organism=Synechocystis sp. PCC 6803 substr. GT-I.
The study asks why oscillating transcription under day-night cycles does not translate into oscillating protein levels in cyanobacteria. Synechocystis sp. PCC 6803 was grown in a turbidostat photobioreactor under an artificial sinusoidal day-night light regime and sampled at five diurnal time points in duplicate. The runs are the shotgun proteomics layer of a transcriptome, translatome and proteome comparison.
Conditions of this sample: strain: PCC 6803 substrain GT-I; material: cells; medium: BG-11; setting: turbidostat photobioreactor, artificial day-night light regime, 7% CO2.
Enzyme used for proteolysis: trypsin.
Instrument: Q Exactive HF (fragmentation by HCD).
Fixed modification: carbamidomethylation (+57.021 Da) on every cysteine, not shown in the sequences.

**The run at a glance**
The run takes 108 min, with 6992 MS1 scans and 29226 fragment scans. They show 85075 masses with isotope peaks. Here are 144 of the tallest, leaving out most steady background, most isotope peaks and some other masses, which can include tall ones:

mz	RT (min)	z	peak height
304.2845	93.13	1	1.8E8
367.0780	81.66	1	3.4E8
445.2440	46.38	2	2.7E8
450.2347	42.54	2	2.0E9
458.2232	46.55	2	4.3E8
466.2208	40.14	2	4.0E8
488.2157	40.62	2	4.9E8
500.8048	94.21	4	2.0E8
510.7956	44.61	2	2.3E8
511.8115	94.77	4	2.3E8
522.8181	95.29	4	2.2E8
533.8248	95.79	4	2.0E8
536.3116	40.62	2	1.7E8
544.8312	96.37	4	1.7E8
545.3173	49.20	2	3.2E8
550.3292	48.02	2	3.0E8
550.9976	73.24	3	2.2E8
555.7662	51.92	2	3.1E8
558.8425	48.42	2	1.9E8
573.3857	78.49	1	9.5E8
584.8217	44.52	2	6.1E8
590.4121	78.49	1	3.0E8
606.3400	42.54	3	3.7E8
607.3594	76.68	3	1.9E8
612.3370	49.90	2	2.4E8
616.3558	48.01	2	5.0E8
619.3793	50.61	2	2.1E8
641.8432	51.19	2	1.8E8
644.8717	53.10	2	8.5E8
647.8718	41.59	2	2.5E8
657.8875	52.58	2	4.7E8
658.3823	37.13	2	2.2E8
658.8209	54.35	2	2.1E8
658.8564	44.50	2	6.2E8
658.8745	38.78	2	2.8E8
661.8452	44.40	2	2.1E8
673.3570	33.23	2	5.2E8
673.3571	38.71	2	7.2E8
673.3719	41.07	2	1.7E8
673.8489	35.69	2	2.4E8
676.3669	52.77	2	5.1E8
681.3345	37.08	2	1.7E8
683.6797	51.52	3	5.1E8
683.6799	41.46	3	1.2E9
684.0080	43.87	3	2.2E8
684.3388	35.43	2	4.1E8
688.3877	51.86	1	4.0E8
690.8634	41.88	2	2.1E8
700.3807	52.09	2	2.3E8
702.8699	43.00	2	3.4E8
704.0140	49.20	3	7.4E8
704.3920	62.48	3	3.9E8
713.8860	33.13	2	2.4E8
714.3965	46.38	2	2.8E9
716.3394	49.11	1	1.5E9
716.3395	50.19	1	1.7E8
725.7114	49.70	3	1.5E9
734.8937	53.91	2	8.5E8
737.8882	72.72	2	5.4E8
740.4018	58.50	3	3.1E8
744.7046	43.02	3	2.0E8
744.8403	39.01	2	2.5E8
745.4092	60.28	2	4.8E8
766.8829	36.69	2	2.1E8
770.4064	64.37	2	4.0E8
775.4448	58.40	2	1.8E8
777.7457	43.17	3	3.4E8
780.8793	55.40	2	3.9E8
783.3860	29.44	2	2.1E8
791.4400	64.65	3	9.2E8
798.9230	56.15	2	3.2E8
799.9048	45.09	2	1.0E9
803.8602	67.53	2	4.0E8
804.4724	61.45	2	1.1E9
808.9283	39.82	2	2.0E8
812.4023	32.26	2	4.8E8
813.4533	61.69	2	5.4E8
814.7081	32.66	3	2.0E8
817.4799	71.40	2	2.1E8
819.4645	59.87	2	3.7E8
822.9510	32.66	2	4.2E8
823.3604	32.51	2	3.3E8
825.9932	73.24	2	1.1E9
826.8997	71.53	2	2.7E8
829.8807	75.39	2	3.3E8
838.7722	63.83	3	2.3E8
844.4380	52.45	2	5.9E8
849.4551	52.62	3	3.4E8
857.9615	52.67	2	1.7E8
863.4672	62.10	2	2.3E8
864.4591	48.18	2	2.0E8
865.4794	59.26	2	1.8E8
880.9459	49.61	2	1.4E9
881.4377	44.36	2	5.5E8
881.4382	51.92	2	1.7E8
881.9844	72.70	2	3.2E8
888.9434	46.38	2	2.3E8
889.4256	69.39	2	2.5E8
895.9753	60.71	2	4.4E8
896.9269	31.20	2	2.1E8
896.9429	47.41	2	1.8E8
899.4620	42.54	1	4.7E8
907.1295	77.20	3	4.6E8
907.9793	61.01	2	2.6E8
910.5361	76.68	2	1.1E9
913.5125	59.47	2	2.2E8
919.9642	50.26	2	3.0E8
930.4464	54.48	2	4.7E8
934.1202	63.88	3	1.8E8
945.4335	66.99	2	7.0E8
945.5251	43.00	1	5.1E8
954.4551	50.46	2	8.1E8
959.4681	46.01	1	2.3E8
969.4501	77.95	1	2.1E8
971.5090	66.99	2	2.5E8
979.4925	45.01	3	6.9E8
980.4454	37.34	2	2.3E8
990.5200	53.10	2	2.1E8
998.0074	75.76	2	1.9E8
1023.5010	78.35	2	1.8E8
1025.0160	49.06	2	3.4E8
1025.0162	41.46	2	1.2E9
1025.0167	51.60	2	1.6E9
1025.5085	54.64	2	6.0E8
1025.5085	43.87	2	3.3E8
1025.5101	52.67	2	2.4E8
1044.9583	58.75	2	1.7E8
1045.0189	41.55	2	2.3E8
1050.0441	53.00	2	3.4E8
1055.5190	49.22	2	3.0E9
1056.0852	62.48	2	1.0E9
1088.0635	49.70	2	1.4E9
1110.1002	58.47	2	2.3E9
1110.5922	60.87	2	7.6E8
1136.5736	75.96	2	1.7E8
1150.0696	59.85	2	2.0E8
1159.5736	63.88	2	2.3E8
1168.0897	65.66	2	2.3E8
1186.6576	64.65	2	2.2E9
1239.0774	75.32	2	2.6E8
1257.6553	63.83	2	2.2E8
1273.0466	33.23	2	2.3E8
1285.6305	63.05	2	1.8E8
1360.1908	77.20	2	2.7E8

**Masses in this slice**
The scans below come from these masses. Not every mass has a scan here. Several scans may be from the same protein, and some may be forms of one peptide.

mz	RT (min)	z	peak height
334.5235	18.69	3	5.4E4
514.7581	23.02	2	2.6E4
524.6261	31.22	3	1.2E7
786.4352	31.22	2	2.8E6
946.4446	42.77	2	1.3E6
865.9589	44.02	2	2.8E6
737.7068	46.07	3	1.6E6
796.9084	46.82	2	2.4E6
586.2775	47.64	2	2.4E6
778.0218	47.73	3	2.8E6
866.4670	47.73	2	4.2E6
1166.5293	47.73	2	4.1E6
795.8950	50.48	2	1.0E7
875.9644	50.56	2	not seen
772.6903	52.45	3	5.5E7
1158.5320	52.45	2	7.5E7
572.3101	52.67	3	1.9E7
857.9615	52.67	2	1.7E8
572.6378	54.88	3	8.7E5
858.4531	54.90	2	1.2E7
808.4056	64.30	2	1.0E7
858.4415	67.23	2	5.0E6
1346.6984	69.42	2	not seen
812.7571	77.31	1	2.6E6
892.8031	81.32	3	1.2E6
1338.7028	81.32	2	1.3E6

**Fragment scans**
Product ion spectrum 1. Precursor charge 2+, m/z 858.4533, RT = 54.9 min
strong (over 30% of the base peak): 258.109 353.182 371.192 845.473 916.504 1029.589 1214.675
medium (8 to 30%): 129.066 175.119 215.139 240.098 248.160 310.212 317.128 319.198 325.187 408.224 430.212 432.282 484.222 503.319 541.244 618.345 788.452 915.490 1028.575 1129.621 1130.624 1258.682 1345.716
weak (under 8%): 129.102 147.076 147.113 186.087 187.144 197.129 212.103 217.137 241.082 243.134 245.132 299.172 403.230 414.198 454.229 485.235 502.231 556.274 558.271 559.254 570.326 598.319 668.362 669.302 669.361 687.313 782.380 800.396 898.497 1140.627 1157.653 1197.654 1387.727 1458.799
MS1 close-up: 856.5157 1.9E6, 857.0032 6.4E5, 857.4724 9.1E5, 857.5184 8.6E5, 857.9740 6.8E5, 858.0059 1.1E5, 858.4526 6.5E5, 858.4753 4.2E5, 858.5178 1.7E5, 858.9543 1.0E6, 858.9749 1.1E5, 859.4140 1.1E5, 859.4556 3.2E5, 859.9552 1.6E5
Fragment matches: 129.066 is int. AG, 129.102 is y1-H2O, 147.113 is y1, 186.087 is int. GQ, 217.137 is int. LM-CO, 240.098 is b2-H2O, 241.082 is b2-NH3, 245.132 is int. LM, 248.160 is y2, 258.109 is b2, 299.172 is int. GQI, 317.128 is int. MGQ, 319.198 is y3, 353.182 is b3-H2O, 371.192 is b3, 430.212 is int. QLMG, 432.282 is y4, 484.222 is b4-H2O, 502.231 is b4, 503.319 is y5, 541.244 is b5-H2O, 559.254 is b5, 570.326 is y12-H2O 2+, 618.345 is y6, 669.302 is b6-H2O, 687.313 is b6, 782.380 is b7-H2O, 788.452 is y8, 800.396 is b7, 845.473 is y9, 898.497 is y10-H2O, 916.504 is y10, 1029.589 is y11, 1140.627 is y12-NH3, 1157.653 is y12, 1197.654 is y13-NH3, 1214.675 is y13, 1345.716 is y14, 1458.799 is y15
Match: EQLMGQIAGGIN(+0.98)ALATK
Match probability: 0.99
Close rivals: none in contention

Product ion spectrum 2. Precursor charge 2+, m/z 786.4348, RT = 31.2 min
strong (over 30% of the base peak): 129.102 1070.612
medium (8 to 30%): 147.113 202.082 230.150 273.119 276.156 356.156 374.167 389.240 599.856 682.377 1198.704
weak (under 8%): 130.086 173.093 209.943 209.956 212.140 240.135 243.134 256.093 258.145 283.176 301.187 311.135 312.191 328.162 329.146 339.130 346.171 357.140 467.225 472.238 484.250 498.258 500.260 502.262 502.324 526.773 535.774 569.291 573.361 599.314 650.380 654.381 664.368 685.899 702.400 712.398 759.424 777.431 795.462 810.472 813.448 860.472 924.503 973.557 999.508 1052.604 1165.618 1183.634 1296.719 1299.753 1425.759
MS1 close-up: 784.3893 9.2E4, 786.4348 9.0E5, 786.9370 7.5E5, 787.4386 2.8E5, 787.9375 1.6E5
Fragment matches: 129.102 is y1-H2O, 130.086 is y1-NH3, 147.113 is y1, 173.093 is int. AT, 202.082 is b2, 212.140 is int. TK-H2O, 230.150 is int. TK, 243.134 is int. LE, 256.093 is b3-NH3, 258.145 is y2-H2O, 273.119 is b3, 276.156 is y2, 283.176 is int. ATK-H2O, 301.187 is int. ATK, 312.191 is int. PLT, 346.171 is a4, 356.156 is b4-H2O, 357.140 is b4-NH3, 374.167 is b4, 389.240 is y3, 484.250 is b5-H2O, 498.258 is int. PLTGE, 500.260 is b10 2+, 502.262 is b5, 502.324 is y4, 526.773 is b11-H2O 2+, 535.774 is b11 2+, 569.291 is int. PLTGEA, 573.361 is y5, 599.314 is b6, 599.856 is y11 2+, 650.380 is y12 2+, 685.899 is y13 2+, 702.400 is y6, 712.398 is b7, 759.424 is y7, 777.431 is prec-H2O 2+, 813.448 is b8, 860.472 is y8, 973.557 is y9, 999.508 is b10, 1052.604 is y10-H2O, 1070.612 is y10, 1165.618 is b12-H2O, 1183.634 is b12, 1198.704 is y11, 1296.719 is b13, 1299.753 is y12, 1425.759 is b14
Match: SNATKPLTGEALLEK
Match probability: 0.99
Close rivals: none in contention

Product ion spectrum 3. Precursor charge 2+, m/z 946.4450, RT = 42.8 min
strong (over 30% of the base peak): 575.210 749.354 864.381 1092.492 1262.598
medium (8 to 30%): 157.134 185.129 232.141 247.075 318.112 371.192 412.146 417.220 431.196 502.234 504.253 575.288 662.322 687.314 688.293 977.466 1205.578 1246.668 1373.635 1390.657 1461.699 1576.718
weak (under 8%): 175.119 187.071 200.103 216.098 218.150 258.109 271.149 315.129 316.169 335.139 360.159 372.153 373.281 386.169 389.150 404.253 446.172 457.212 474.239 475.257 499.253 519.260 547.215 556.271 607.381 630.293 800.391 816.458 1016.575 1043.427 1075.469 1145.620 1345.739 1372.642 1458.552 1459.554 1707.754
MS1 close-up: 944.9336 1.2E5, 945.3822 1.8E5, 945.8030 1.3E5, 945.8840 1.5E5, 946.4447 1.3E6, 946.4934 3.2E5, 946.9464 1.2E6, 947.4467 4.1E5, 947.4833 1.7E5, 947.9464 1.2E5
Fragment matches: 157.134 is a2, 175.119 is y1, 185.129 is b2, 187.071 is int. DA, 200.103 is int. AQ, 216.098 is int. ASG, 232.141 is y2, 247.075 is int. MD, 315.129 is int. DAQ, 316.169 is b3, 318.112 is int. MDA, 360.159 is int. LMD, 372.153 is int. DAQG, 417.220 is y4, 431.196 is b4, 446.172 is int. MDAQ, 474.239 is a5, 502.234 is b5, 504.253 is y5, 575.288 is y6, 630.293 is b6, 662.322 is y7, 687.314 is b7, 749.354 is y8, 800.391 is b8, 864.381 is y9, 977.466 is y10, 1075.469 is y11-NH3, 1092.492 is y11, 1205.578 is y12, 1262.598 is y13, 1372.642 is y14-H2O, 1373.635 is y14-NH3, 1390.657 is y14, 1461.699 is y15, 1576.718 is y16, 1707.754 is y17
Match: ALMDAQGIDLDSSASGQGR
Match probability: 0.99
Close rivals: none in contention

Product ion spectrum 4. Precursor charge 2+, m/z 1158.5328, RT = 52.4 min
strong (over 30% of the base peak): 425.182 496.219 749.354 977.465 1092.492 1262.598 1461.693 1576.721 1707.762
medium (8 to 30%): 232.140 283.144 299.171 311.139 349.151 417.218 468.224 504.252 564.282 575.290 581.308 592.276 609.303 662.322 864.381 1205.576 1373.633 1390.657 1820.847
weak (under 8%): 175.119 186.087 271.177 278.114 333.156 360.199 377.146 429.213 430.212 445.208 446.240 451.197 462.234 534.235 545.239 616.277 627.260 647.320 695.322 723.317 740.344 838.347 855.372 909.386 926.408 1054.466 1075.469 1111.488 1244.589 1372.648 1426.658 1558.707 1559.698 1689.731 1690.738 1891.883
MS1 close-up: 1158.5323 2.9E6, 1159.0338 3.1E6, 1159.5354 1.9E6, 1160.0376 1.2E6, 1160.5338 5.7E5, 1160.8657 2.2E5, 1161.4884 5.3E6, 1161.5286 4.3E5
Compared with scan 3, the neutral mass is about 424.18 Da heavier. The peaks in common include that scan's y10, y11, y12, y13, y14, y15, y16 and y17. Shifted by that mass: scan 3's b2 to 609.303 (b5 here), b3 to 740.344 (b6 here), b4 to 855.372 (b7 here), b5 to 926.408 (b8 here), b6 to 1054.466 (b9 here).
Fragment matches: 175.119 is y1, 186.087 is int. NA, 232.140 is y2, 278.114 is int. YN, 283.144 is a2, 299.171 is int. NAL, 311.139 is b2, 349.151 is int. YNA, 360.199 is y3, 417.218 is y4, 425.182 is b3, 430.212 is int. NALM, 462.234 is int. YNAL, 468.224 is a4, 496.219 is b4, 504.252 is y5, 575.290 is y6, 581.308 is a5, 592.276 is b5-NH3, 609.303 is b5, 662.322 is y7, 723.317 is b6-NH3, 740.344 is b6, 749.354 is y8, 838.347 is b7-NH3, 855.372 is b7, 864.381 is y9, 909.386 is b8-NH3, 926.408 is b8, 977.465 is y10, 1054.466 is b9, 1075.469 is y11-NH3, 1092.492 is y11, 1111.488 is b10, 1205.576 is y12, 1244.589 is y13-H2O, 1262.598 is y13, 1372.648 is y14-H2O, 1373.633 is y14-NH3, 1390.657 is y14, 1461.693 is y15, 1558.707 is y16-H2O, 1559.698 is y16-NH3, 1576.721 is y16, 1690.738 is y17-NH3, 1707.762 is y17, 1820.847 is y18, 1891.883 is y19
Match: FYNALMDAQGIDLDSSASGQGR
Match probability: 0.99
Close rivals: none in contention

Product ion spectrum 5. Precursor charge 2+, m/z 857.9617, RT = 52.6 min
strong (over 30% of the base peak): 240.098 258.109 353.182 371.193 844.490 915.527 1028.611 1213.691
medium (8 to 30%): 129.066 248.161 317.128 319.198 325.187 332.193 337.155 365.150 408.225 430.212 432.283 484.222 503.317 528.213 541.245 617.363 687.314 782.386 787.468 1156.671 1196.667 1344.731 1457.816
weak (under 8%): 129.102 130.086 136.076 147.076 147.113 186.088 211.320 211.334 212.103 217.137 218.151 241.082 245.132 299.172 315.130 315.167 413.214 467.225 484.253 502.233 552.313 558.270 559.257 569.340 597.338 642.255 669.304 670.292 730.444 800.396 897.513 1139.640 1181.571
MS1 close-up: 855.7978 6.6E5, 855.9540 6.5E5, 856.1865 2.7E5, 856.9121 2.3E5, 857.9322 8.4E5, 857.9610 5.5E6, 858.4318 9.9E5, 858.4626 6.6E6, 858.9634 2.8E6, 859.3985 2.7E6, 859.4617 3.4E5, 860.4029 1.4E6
Against scan 1, the neutral mass is about 0.98 Da lighter. Recurring here: scan 1's b5, b6, b7, y1, y2, y3, y4 and y5. Moved by the same mass: scan 1's y6 to 617.363, y8 to 787.468, y9 to 844.490, y10 to 915.527, y11 to 1028.611.
Fragment matches: 129.066 is int. AG, 129.102 is y1-H2O, 130.086 is y1-NH3, 147.113 is y1, 186.088 is int. GQ, 217.137 is int. LM-CO, 240.098 is b2-H2O, 241.082 is b2-NH3, 245.132 is int. LM, 248.161 is y2, 258.109 is b2, 299.172 is int. GQI, 317.128 is int. MGQ, 319.198 is y3, 353.182 is b3-H2O, 371.193 is b3, 430.212 is int. QLMG, 432.283 is y4, 484.222 is b4-H2O, 502.233 is b4, 503.317 is y5, 541.245 is b5-H2O, 559.257 is b5, 617.363 is y6, 669.304 is b6-H2O, 670.292 is b6-NH3, 687.314 is b6, 730.444 is y7, 782.386 is b7-H2O, 787.468 is y8, 800.396 is b7, 844.490 is y9, 897.513 is y10-H2O, 915.527 is y10, 1028.611 is y11, 1139.640 is y12-NH3, 1156.671 is y12, 1196.667 is y13-NH3, 1213.691 is y13, 1344.731 is y14, 1457.816 is y15
Match: EQLMGQIAGGINALATK
Match probability: 0.99
Close rivals: none in contention

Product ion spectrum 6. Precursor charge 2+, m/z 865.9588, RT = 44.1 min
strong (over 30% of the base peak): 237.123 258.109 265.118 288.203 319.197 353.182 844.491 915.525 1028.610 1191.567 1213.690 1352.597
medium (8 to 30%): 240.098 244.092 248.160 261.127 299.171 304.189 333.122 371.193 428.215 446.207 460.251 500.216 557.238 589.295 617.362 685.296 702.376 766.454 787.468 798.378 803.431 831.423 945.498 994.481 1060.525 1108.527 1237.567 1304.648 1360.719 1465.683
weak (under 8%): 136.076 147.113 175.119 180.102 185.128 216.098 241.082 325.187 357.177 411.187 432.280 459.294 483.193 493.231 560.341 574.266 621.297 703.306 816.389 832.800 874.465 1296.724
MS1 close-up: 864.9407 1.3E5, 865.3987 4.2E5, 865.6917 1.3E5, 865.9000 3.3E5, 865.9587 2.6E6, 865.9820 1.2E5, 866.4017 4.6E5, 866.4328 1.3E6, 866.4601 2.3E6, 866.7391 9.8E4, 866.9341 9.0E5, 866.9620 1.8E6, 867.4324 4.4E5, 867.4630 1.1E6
Compared with scan 5, the neutral mass is about 15.99 Da heavier. Recurring here: scan 5's y3, y4, y6, y8, y9, y10, y11 and y13. Shifted by that mass: scan 5's b6 to 703.306, b7 to 816.389, y14 to 1360.719.
Fragment matches: 147.113 is y1, 185.128 is int. IA, 240.098 is b2-H2O, 241.082 is b2-NH3, 248.160 is y2, 258.109 is b2, 261.127 is int. LM(+15.99), 299.171 is int. GQI, 319.197 is y3, 333.122 is int. M(+15.99)GQ, 353.182 is b3-H2O, 371.193 is b3, 432.280 is y4, 446.207 is int. QLM(+15.99)G, 500.216 is b4-H2O, 557.238 is b5-H2O, 617.362 is y6, 685.296 is b6-H2O, 703.306 is b6, 787.468 is y8, 798.378 is b7-H2O, 816.389 is b7, 844.491 is y9, 915.525 is y10, 1028.610 is y11, 1213.690 is y13, 1296.724 is y14-CH4SO, 1360.719 is y14
Match: EQLM(+15.99)GQIAGGINALATK
Match probability: 0.99
Close rivals: none in contention
Apparently also in the isolation window: TYIDENYEIEGDLR (2+, m/z 865.40): 175.119 is y1, 265.118 is b2, 288.203 is y2, 460.251 is y4, 493.231 is b4, 589.295 is y5, 702.376 is y6, 831.423 is y7, 994.481 is y8, 1108.527 is y9, 1237.567 is y10, 1352.597 is y11, 1465.683 is y12

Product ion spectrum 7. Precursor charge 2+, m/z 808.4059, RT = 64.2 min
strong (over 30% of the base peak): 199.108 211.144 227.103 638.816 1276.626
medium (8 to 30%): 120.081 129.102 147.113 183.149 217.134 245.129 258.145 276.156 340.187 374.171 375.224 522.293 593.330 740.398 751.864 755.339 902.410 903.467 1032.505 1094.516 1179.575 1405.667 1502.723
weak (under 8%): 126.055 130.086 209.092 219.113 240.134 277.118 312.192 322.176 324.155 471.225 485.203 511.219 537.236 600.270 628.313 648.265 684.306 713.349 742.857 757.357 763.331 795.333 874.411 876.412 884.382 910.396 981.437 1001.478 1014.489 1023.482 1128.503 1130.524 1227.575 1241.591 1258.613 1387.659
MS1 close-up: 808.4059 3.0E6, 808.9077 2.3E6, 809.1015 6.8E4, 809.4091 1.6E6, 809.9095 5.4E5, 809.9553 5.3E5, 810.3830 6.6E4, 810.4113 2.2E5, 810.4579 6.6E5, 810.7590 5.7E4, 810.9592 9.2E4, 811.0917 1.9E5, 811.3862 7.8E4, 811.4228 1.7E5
Fragment matches: 120.081 is F immonium, 129.102 is y1-H2O, 130.086 is y1-NH3, 147.113 is y1, 183.149 is a2, 199.108 is int. PE-CO, 209.092 is int. PE-H2O, 211.144 is b2, 217.134 is int. PF-CO, 219.113 is int. FA, 227.103 is int. PE, 245.129 is int. PF, 258.145 is y2-H2O, 276.156 is y2, 277.118 is int. FE, 312.192 is a3, 322.176 is b3-H2O, 324.155 is int. PEP, 340.187 is b3, 374.171 is int. EPF, 375.224 is y3, 471.225 is int. PEPF, 511.219 is int. EYFA, 522.293 is y4, 537.236 is int. PFEY, 593.330 is y5, 600.270 is int. PEPFE, 638.816 is y10 2+, 684.306 is int. PFEYF, 713.349 is b6, 740.398 is y6, 742.857 is y12-H2O 2+, 751.864 is y12 2+, 755.339 is int. PFEYFA, 763.331 is int. PEPFEY, 876.412 is b7, 903.467 is y7, 1014.489 is y8-H2O, 1023.482 is b8, 1032.505 is y8, 1094.516 is b9, 1179.575 is y9, 1241.591 is b10, 1258.613 is y10-H2O, 1276.626 is y10, 1387.659 is y11-H2O, 1405.667 is y11, 1502.723 is y12
Match: IPEPFEYFAFVEK
Match probability: 0.99
Close rivals: none in contention

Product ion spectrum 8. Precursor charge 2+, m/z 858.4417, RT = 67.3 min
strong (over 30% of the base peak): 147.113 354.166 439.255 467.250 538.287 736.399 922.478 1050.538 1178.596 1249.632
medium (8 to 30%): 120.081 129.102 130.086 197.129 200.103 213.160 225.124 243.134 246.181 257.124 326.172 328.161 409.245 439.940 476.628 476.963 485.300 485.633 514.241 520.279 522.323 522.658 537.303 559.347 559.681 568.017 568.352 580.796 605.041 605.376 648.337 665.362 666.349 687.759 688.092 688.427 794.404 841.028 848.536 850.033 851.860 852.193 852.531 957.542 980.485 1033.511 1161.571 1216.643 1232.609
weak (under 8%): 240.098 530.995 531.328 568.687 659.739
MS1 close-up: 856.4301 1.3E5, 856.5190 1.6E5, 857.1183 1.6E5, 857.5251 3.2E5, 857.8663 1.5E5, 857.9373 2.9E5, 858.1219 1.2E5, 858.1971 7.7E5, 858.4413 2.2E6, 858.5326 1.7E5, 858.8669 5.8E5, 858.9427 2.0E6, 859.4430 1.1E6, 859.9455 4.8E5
Fragment matches: 129.102 is y1-H2O, 130.086 is y1-NH3, 147.113 is y1, 197.129 is a2, 200.103 is int. AQ, 225.124 is b2, 243.134 is int. IE, 246.181 is y2, 257.124 is int. QQ, 326.172 is a3, 328.161 is int. AQQ, 354.166 is b3, 409.245 is y3, 439.255 is a4, 467.250 is b4, 514.241 is int. AQQW, 520.279 is b5-H2O, 537.303 is y4, 538.287 is b5, 648.337 is b6-H2O, 665.362 is y5, 666.349 is b6, 736.399 is y6, 794.404 is b7, 922.478 is y7, 980.485 is b8, 1033.511 is b9-H2O, 1050.538 is y8, 1161.571 is b10-H2O, 1178.596 is y9, 1232.609 is y10-NH3, 1249.632 is y10
Match: (-17.03)-QIELAQQWAQQYVK
Match probability: 0.99
Close rivals: none in contention

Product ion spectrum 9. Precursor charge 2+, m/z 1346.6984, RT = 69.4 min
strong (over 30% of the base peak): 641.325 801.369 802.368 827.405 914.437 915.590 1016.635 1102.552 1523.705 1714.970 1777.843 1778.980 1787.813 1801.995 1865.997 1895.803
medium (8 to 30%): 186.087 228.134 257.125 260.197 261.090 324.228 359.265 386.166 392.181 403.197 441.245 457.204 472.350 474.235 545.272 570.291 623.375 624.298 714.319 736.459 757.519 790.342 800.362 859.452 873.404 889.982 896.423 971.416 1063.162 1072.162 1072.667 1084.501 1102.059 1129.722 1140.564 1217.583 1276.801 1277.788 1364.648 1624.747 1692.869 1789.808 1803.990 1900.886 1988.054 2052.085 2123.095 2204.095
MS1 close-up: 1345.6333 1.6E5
Fragment matches: 186.087 is int. GQ, 257.125 is int. AGQ, 260.197 is y2, 359.265 is y3, 386.166 is int. AGQE, 441.245 is b5, 472.350 is y4, 570.291 is b6, 624.298 is b7-NH3, 641.325 is b7, 757.519 is y7, 827.405 is b8, 889.982 is y16 2+, 896.423 is b9-H2O, 914.437 is b9, 915.590 is y9, 1016.635 is y10, 1129.722 is y11, 1276.801 is y12, 1714.970 is y16-CH4SO, 1778.980 is y16, 1801.995 is y17-CH4SO, 1865.997 is y17, 2052.085 is y18, 2123.095 is y19
Match: ALAGQEAWSPM(+15.99)EEFLTGTTAILVLK
Match probability: 0.99
Close rivals: none in contention

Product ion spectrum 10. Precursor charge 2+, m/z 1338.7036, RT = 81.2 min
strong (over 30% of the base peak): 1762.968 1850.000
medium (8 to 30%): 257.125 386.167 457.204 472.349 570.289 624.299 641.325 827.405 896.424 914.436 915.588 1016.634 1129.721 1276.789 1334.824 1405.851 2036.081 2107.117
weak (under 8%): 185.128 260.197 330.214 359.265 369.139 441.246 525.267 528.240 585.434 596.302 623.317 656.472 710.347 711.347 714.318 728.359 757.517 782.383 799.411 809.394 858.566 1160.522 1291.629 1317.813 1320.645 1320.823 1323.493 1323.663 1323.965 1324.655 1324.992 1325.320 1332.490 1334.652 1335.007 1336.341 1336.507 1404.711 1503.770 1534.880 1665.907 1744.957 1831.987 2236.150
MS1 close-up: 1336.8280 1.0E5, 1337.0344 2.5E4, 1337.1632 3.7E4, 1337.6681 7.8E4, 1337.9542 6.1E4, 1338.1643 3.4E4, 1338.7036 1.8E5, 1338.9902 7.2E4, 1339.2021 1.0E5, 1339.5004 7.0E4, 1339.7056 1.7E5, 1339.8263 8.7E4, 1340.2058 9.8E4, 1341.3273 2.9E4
Relative to scan 9, this peptide measures about 15.99 Da lighter. Recurring here: scan 9's y2, y3, y4, y7, y9, y10, y11 and y12. Shifted by that mass: that scan's y16 to 1762.968, y17 to 1850.000, y18 to 2036.081, y19 to 2107.117.
Fragment matches: 185.128 is b2, 257.125 is int. AGQ, 260.197 is y2, 359.265 is y3, 386.167 is int. AGQE, 441.246 is b5, 472.349 is y4, 570.289 is b6, 585.434 is y5, 623.317 is b7-H2O, 624.299 is b7-NH3, 641.325 is b7, 656.472 is y6, 757.517 is y7, 799.411 is a8, 809.394 is b8-H2O, 827.405 is b8, 858.566 is y8, 896.424 is b9-H2O, 914.436 is b9, 915.588 is y9, 1016.634 is y10, 1129.721 is y11, 1276.789 is y12, 1534.880 is y14, 1665.907 is y15, 1744.957 is y16-H2O, 1762.968 is y16, 1831.987 is y17-H2O, 1850.000 is y17, 2036.081 is y18, 2107.117 is y19, 2236.150 is y20
Match: ALAGQEAWSPMEEFLTGTTAILVLK
Match probability: 0.99
Close rivals: none in contention

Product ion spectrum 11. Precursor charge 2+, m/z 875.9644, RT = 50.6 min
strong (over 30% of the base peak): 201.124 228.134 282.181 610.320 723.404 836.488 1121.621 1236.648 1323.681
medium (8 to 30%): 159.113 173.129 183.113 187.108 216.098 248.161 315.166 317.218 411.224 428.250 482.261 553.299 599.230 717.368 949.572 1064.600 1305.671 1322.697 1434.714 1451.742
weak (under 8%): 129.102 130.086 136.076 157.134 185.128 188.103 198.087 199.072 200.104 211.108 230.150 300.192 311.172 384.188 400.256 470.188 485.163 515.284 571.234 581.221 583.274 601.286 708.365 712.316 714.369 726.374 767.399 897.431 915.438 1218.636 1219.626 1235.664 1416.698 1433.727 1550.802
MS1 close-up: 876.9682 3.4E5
Fragment matches: 129.102 is y1-H2O, 130.086 is y1-NH3, 136.076 is Y immonium, 159.113 is int. SV-CO, 173.129 is a2, 183.113 is b2-H2O, 187.108 is int. SV, 188.103 is int. QS-CO, 198.087 is int. QS-H2O, 200.104 is int. GAA, 201.124 is b2, 216.098 is int. QS, 228.134 is int. VQ, 230.150 is y2-H2O, 248.161 is y2, 282.181 is b3-H2O, 300.192 is b3, 315.166 is int. SVQ, 400.256 is a4, 411.224 is y3, 428.250 is b4, 482.261 is y4, 515.284 is b5, 553.299 is y5, 610.320 is y6, 717.368 is y14-H2O 2+, 723.404 is y7, 726.374 is y14 2+, 767.399 is y15-NH3 2+, 836.488 is y8, 897.431 is b9-H2O, 915.438 is b9, 949.572 is y9, 1064.600 is y10, 1121.621 is y11, 1218.636 is y12-H2O, 1219.626 is y12-NH3, 1236.648 is y12, 1305.671 is y13-H2O, 1322.697 is b14-H2O, 1323.681 is y13, 1433.727 is y14-H2O, 1434.714 is y14-NH3, 1451.742 is y14, 1550.802 is y15
Match: ISVQSN(+0.98)GN(+0.98)LLIGAAYTK
Match probability: 0.99
Close rivals: none in contention

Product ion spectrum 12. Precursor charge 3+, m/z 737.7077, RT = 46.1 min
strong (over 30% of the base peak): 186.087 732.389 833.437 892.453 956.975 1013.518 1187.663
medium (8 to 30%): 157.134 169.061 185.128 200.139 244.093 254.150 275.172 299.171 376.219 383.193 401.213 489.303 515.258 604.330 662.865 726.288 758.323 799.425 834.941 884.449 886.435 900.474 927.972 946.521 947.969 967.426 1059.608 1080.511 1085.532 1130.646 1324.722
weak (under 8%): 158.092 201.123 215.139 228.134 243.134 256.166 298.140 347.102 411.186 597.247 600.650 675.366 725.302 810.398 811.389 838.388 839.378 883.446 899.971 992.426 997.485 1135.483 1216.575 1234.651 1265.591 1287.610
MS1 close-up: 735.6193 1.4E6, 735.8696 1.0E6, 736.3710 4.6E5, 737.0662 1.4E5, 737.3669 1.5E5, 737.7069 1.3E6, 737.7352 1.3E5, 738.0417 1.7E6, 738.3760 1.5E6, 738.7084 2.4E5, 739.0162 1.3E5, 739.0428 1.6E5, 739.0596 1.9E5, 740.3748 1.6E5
Fragment matches: 157.134 is int. AL-CO, 158.092 is a2, 169.061 is b2-NH3, 185.128 is int. AL, 186.087 is b2, 200.139 is y2-H2O, 201.123 is y2-NH3, 215.139 is int. LT, 228.134 is int. NL, 243.134 is int. LE, 244.093 is int. GAD, 275.172 is y3, 299.171 is b3, 347.102 is int. DAC, 376.219 is y4, 411.186 is b4-NH3, 489.303 is y5, 597.247 is b6-NH3, 604.330 is y6, 662.865 is y14 2+, 675.366 is y7, 732.389 is y8, 799.425 is y16 2+, 833.437 is y9, 834.941 is y17 2+, 883.446 is y18-H2O 2+, 892.453 is y18 2+, 946.521 is y10, 947.969 is y19-H2O 2+, 956.975 is y19 2+, 997.485 is b20 2+, 1013.518 is y20 2+, 1059.608 is y11, 1130.646 is y12, 1135.483 is b11-NH3, 1187.663 is y13, 1265.591 is b12, 1324.722 is y14
Match: ANLEDACLHGALLTGADLTGAK
Match probability: 0.99
Close rivals: none in contention

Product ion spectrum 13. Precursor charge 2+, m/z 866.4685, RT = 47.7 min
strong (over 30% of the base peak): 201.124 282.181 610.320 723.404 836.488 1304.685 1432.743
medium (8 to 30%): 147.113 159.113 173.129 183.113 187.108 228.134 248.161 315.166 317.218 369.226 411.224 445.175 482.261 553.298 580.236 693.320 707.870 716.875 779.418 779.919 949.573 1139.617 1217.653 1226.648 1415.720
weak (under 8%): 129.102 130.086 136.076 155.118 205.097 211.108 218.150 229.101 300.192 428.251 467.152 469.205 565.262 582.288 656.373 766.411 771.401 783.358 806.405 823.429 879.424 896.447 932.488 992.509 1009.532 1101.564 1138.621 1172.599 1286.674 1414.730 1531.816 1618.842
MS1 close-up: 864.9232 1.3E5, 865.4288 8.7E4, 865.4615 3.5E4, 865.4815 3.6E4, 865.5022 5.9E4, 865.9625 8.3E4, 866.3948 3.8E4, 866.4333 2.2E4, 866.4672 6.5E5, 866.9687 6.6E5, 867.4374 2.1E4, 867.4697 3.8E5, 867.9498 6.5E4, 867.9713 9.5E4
Fragment matches: 129.102 is y1-H2O, 130.086 is y1-NH3, 136.076 is Y immonium, 147.113 is y1, 159.113 is int. SV-CO, 173.129 is a2, 183.113 is b2-H2O, 187.108 is int. SV, 201.124 is b2, 211.108 is int. N(-17.03)L, 228.134 is int. VQ, 248.161 is y2, 282.181 is b3-H2O, 300.192 is b3, 315.166 is int. SVQ, 411.224 is y3, 428.251 is b4, 482.261 is y4, 553.298 is y5, 610.320 is y6, 707.870 is y14-H2O 2+, 716.875 is y14 2+, 723.404 is y7, 766.411 is y15 2+, 783.358 is b8, 836.488 is y8, 879.424 is b9-NH3, 896.447 is b9, 949.573 is y9, 992.509 is b10-NH3, 1009.532 is b10, 1217.653 is y12, 1286.674 is y13-H2O, 1304.685 is y13, 1414.730 is y14-H2O, 1415.720 is y14-NH3, 1432.743 is y14, 1531.816 is y15, 1618.842 is y16
Match: ISVQSNGN(-17.03)LLIGAAYTK
Match probability: 0.35
Close rivals: ISVQSN(-17.03)GNLLIGAAYTK 0.35; none of these 0.30

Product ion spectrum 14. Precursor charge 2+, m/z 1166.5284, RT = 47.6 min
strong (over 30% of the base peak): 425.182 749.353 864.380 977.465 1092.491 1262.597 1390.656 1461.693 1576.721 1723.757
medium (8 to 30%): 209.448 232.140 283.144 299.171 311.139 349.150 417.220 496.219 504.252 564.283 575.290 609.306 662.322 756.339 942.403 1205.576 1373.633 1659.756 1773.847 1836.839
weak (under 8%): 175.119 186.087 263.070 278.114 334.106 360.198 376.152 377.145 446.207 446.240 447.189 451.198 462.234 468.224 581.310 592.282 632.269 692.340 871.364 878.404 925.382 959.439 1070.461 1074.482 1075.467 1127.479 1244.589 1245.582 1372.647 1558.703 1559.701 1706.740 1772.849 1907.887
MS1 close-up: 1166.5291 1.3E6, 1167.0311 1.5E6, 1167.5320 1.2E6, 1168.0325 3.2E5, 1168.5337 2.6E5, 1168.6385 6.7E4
Compared with scan 4, this peptide measures about 15.99 Da heavier. Recurring here: scan 4's y9, y10, y11, y12, y13, y14, y15 and y16. Shifted by that mass: scan 4's b6 to 756.339, b7 to 871.364, b8 to 942.403, b9 to 1070.461, b10 to 1127.479.
Fragment matches: 175.119 is y1, 186.087 is int. NA, 232.140 is y2, 263.070 is int. M(+15.99)D, 278.114 is int. YN, 283.144 is a2, 299.171 is int. NAL, 311.139 is b2, 334.106 is int. M(+15.99)DA, 349.150 is int. YNA, 360.198 is y3, 376.152 is int. LM(+15.99)D, 417.220 is y4, 425.182 is b3, 446.207 is int. NALM(+15.99), 447.189 is int. ALM(+15.99)D, 462.234 is int. YNAL, 468.224 is a4, 496.219 is b4, 504.252 is y5, 575.290 is y6, 581.310 is a5, 592.282 is b5-NH3, 609.306 is b5, 662.322 is y7, 692.340 is b6-CH4SO, 749.353 is y8, 756.339 is b6, 864.380 is y9, 871.364 is b7, 878.404 is b8-CH4SO, 925.382 is b8-NH3, 942.403 is b8, 977.465 is y10, 1070.461 is b9, 1074.482 is y11-H2O, 1075.467 is y11-NH3, 1092.491 is y11, 1127.479 is b10, 1205.576 is y12, 1244.589 is y13-H2O, 1245.582 is y13-NH3, 1262.597 is y13, 1372.647 is y14-H2O, 1373.633 is y14-NH3, 1390.656 is y14, 1461.693 is y15, 1558.703 is y16-H2O, 1559.701 is y16-NH3, 1576.721 is y16, 1659.756 is y17-CH4SO, 1706.740 is y17-NH3, 1723.757 is y17, 1772.849 is y18-CH4SO, 1773.847 is y18-CH4SO M+1, 1836.839 is y18, 1907.887 is y19
Match: FYNALM(+15.99)DAQGIDLDSSASGQGR
Match probability: 0.99
Close rivals: none in contention

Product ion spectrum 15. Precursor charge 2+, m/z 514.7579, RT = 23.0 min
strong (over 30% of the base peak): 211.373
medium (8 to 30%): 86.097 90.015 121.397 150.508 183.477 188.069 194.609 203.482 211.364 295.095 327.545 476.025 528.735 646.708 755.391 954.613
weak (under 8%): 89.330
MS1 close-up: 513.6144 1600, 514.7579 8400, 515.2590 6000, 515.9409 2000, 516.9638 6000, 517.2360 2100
Fragment matches: 86.097 is L/I immonium, 755.391 is y7
Match: ICGYVTSTK
Match probability: 0.60
Close rivals: none of these 0.40

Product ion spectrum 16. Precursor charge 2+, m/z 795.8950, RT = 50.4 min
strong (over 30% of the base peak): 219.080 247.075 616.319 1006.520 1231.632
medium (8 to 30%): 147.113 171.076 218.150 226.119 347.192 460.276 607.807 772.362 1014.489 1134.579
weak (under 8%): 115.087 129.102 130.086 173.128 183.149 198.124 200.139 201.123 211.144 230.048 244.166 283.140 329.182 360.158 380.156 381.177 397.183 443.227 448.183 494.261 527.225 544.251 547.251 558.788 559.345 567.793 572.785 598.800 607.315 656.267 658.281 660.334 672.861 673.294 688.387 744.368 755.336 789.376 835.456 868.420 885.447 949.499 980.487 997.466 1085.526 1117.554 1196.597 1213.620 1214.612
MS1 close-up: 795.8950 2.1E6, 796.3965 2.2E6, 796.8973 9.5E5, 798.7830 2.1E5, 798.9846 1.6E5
Fragment matches: 129.102 is y1-H2O, 130.086 is y1-NH3, 147.113 is y1, 183.149 is int. LP-CO, 198.124 is int. PQ-CO, 200.139 is y2-H2O, 201.123 is y2-NH3, 211.144 is int. LP, 218.150 is y2, 219.080 is a2, 226.119 is int. PQ, 247.075 is b2, 283.140 is int. PQG, 329.182 is y3-H2O, 347.192 is y3, 360.158 is b3, 397.183 is int. PQGN, 448.183 is int. GNFE, 460.276 is y4, 544.251 is int. PQGNF, 558.788 is y10-H2O 2+, 559.345 is y5, 567.793 is y10 2+, 607.315 is y11-H2O 2+, 607.807 is y11-NH3 2+, 616.319 is y11 2+, 672.861 is y12 2+, 673.294 is int. PQGNFE, 688.387 is y6, 835.456 is y7, 949.499 is y8, 1006.520 is y9, 1117.554 is y10-NH3, 1134.579 is y10, 1213.620 is y11-H2O, 1214.612 is y11-NH3, 1231.632 is y11
Match: DMLPQGNFEVIEAK
Match probability: 0.99
Close rivals: none in contention

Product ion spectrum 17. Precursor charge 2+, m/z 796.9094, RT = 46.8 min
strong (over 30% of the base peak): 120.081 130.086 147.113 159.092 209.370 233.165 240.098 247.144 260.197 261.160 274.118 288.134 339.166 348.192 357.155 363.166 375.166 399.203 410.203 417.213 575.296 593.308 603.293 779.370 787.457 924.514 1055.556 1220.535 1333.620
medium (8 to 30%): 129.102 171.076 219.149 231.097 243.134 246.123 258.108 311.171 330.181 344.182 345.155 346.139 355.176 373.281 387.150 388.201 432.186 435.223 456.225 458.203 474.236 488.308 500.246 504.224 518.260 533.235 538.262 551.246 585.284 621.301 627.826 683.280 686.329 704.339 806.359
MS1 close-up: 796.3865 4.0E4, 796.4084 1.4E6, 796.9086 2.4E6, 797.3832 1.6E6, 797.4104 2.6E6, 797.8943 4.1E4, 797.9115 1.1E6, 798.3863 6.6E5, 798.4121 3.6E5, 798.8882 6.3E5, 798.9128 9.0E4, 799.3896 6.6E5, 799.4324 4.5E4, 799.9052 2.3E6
Fragment matches: 129.102 is y1-H2O, 130.086 is y1-NH3, 147.113 is y1, 240.098 is b2, 260.197 is y2, 311.171 is a3, 339.166 is b3, 373.281 is y3, 410.203 is b4, 488.308 is y4, 538.262 is b5, 627.826 is y11 2+, 787.457 is y7, 806.359 is b7, 924.514 is y8, 1055.556 is y9, 1220.535 is b11, 1333.620 is b12
Match: (-17.03)-QQVAQMHGEIDLLK
Match probability: 0.99
Close rivals: none in contention

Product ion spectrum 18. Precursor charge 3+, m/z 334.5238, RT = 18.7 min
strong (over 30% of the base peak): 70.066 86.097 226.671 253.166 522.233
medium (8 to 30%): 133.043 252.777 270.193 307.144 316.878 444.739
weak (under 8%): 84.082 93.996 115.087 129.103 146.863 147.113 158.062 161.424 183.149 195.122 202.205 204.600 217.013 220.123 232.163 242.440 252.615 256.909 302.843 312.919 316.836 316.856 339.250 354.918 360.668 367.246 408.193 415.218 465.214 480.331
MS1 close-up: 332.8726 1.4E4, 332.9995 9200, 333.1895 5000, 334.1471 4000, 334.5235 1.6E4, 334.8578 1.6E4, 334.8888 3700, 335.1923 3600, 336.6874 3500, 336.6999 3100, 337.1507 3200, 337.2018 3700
Fragment matches: 70.066 is P immonium, 84.082 is K-NH3 immonium, 86.097 is L/I immonium, 129.103 is y1-H2O, 133.043 is C(cam) immonium, 147.113 is y1, 204.600 is y3 2+, 252.615 is y5-H2O 2+, 253.166 is b2-NH3, 270.193 is b2, 307.144 is y2, 339.250 is a3, 367.246 is b3, 408.193 is y3, 444.739 is y8 2+, 465.214 is y4, 480.331 is b4, 522.233 is y5
Match: LRPLGGTCK
Match probability: 0.99
Close rivals: none in contention

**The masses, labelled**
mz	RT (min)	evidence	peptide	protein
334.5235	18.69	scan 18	LRPLGGTCK	rplJ
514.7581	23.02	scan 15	ICGYVTSTK (uncertain)	Sll0822 protein (Q55432), if the peptide is right
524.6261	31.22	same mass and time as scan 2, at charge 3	SNATKPLTGEALLEK	Sll0822 protein (Q55432)
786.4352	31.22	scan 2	SNATKPLTGEALLEK	Sll0822 protein (Q55432)
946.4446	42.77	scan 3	ALMDAQGIDLDSSASGQGR	Sll0822 protein (Q55432)
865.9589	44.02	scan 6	EQLM(+15.99)GQIAGGINALATK	rplJ
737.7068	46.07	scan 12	ANLEDACLHGALLTGADLTGAK	Sll0414 protein (Q55112)
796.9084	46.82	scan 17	(-17.03)-QQVAQMHGEIDLLK	CheY subfamily (P73243)
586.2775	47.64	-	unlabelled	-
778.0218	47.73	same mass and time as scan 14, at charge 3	FYNALM(+15.99)DAQGIDLDSSASGQGR	Sll0822 protein (Q55432)
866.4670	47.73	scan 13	ISVQSNGN(-17.03)LLIGAAYTK (only a guess)	Sll0822 protein (Q55432), if the peptide is right
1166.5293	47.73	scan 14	FYNALM(+15.99)DAQGIDLDSSASGQGR	Sll0822 protein (Q55432)
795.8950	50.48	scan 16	DMLPQGNFEVIEAK	CheY subfamily (P73243)
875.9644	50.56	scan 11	ISVQSN(+0.98)GN(+0.98)LLIGAAYTK	Sll0822 protein (Q55432)
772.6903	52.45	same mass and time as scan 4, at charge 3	FYNALMDAQGIDLDSSASGQGR	Sll0822 protein (Q55432)
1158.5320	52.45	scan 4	FYNALMDAQGIDLDSSASGQGR	Sll0822 protein (Q55432)
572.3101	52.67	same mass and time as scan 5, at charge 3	EQLMGQIAGGINALATK	rplJ
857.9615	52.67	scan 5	EQLMGQIAGGINALATK	rplJ
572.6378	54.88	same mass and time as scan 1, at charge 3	EQLMGQIAGGIN(+0.98)ALATK	rplJ
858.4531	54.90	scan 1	EQLMGQIAGGIN(+0.98)ALATK	rplJ
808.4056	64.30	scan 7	IPEPFEYFAFVEK	CheY subfamily (P73243)
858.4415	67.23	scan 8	(-17.03)-QIELAQQWAQQYVK	Sll0414 protein (Q55112)
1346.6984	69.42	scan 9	ALAGQEAWSPM(+15.99)EEFLTGTTAILVLK	rplJ
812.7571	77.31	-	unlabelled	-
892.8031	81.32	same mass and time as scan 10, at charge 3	ALAGQEAWSPMEEFLTGTTAILVLK	rplJ
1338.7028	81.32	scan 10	ALAGQEAWSPMEEFLTGTTAILVLK	rplJ

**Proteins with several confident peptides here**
- Scans 1, 5, 6, 9, 10 and 18: 3 peptides of Large ribosomal subunit protein uL10 (rplJ, P23350). These scans cover residues 45-53, 63-87 and 134-150 of its 173 residues.
- Scans 2, 3, 4, 11 and 14: 4 peptides of Sll0822 protein (sll0822, Q55432). These scans cover residues 4-18, 52-73 and 82-98 of its 129 residues. Scans 13 and 15 may belong here too.
- Scans 7, 16 and 17: 3 peptides of CheY subfamily (slr2024, P73243). These scans cover residues 21-34, 94-106 and 152-165 of its 180 residues.
- Scans 8 and 12: 2 peptides of Sll0414 protein (sll0414, Q55112). These scans cover residues 114-135 and 250-263 of its 286 residues.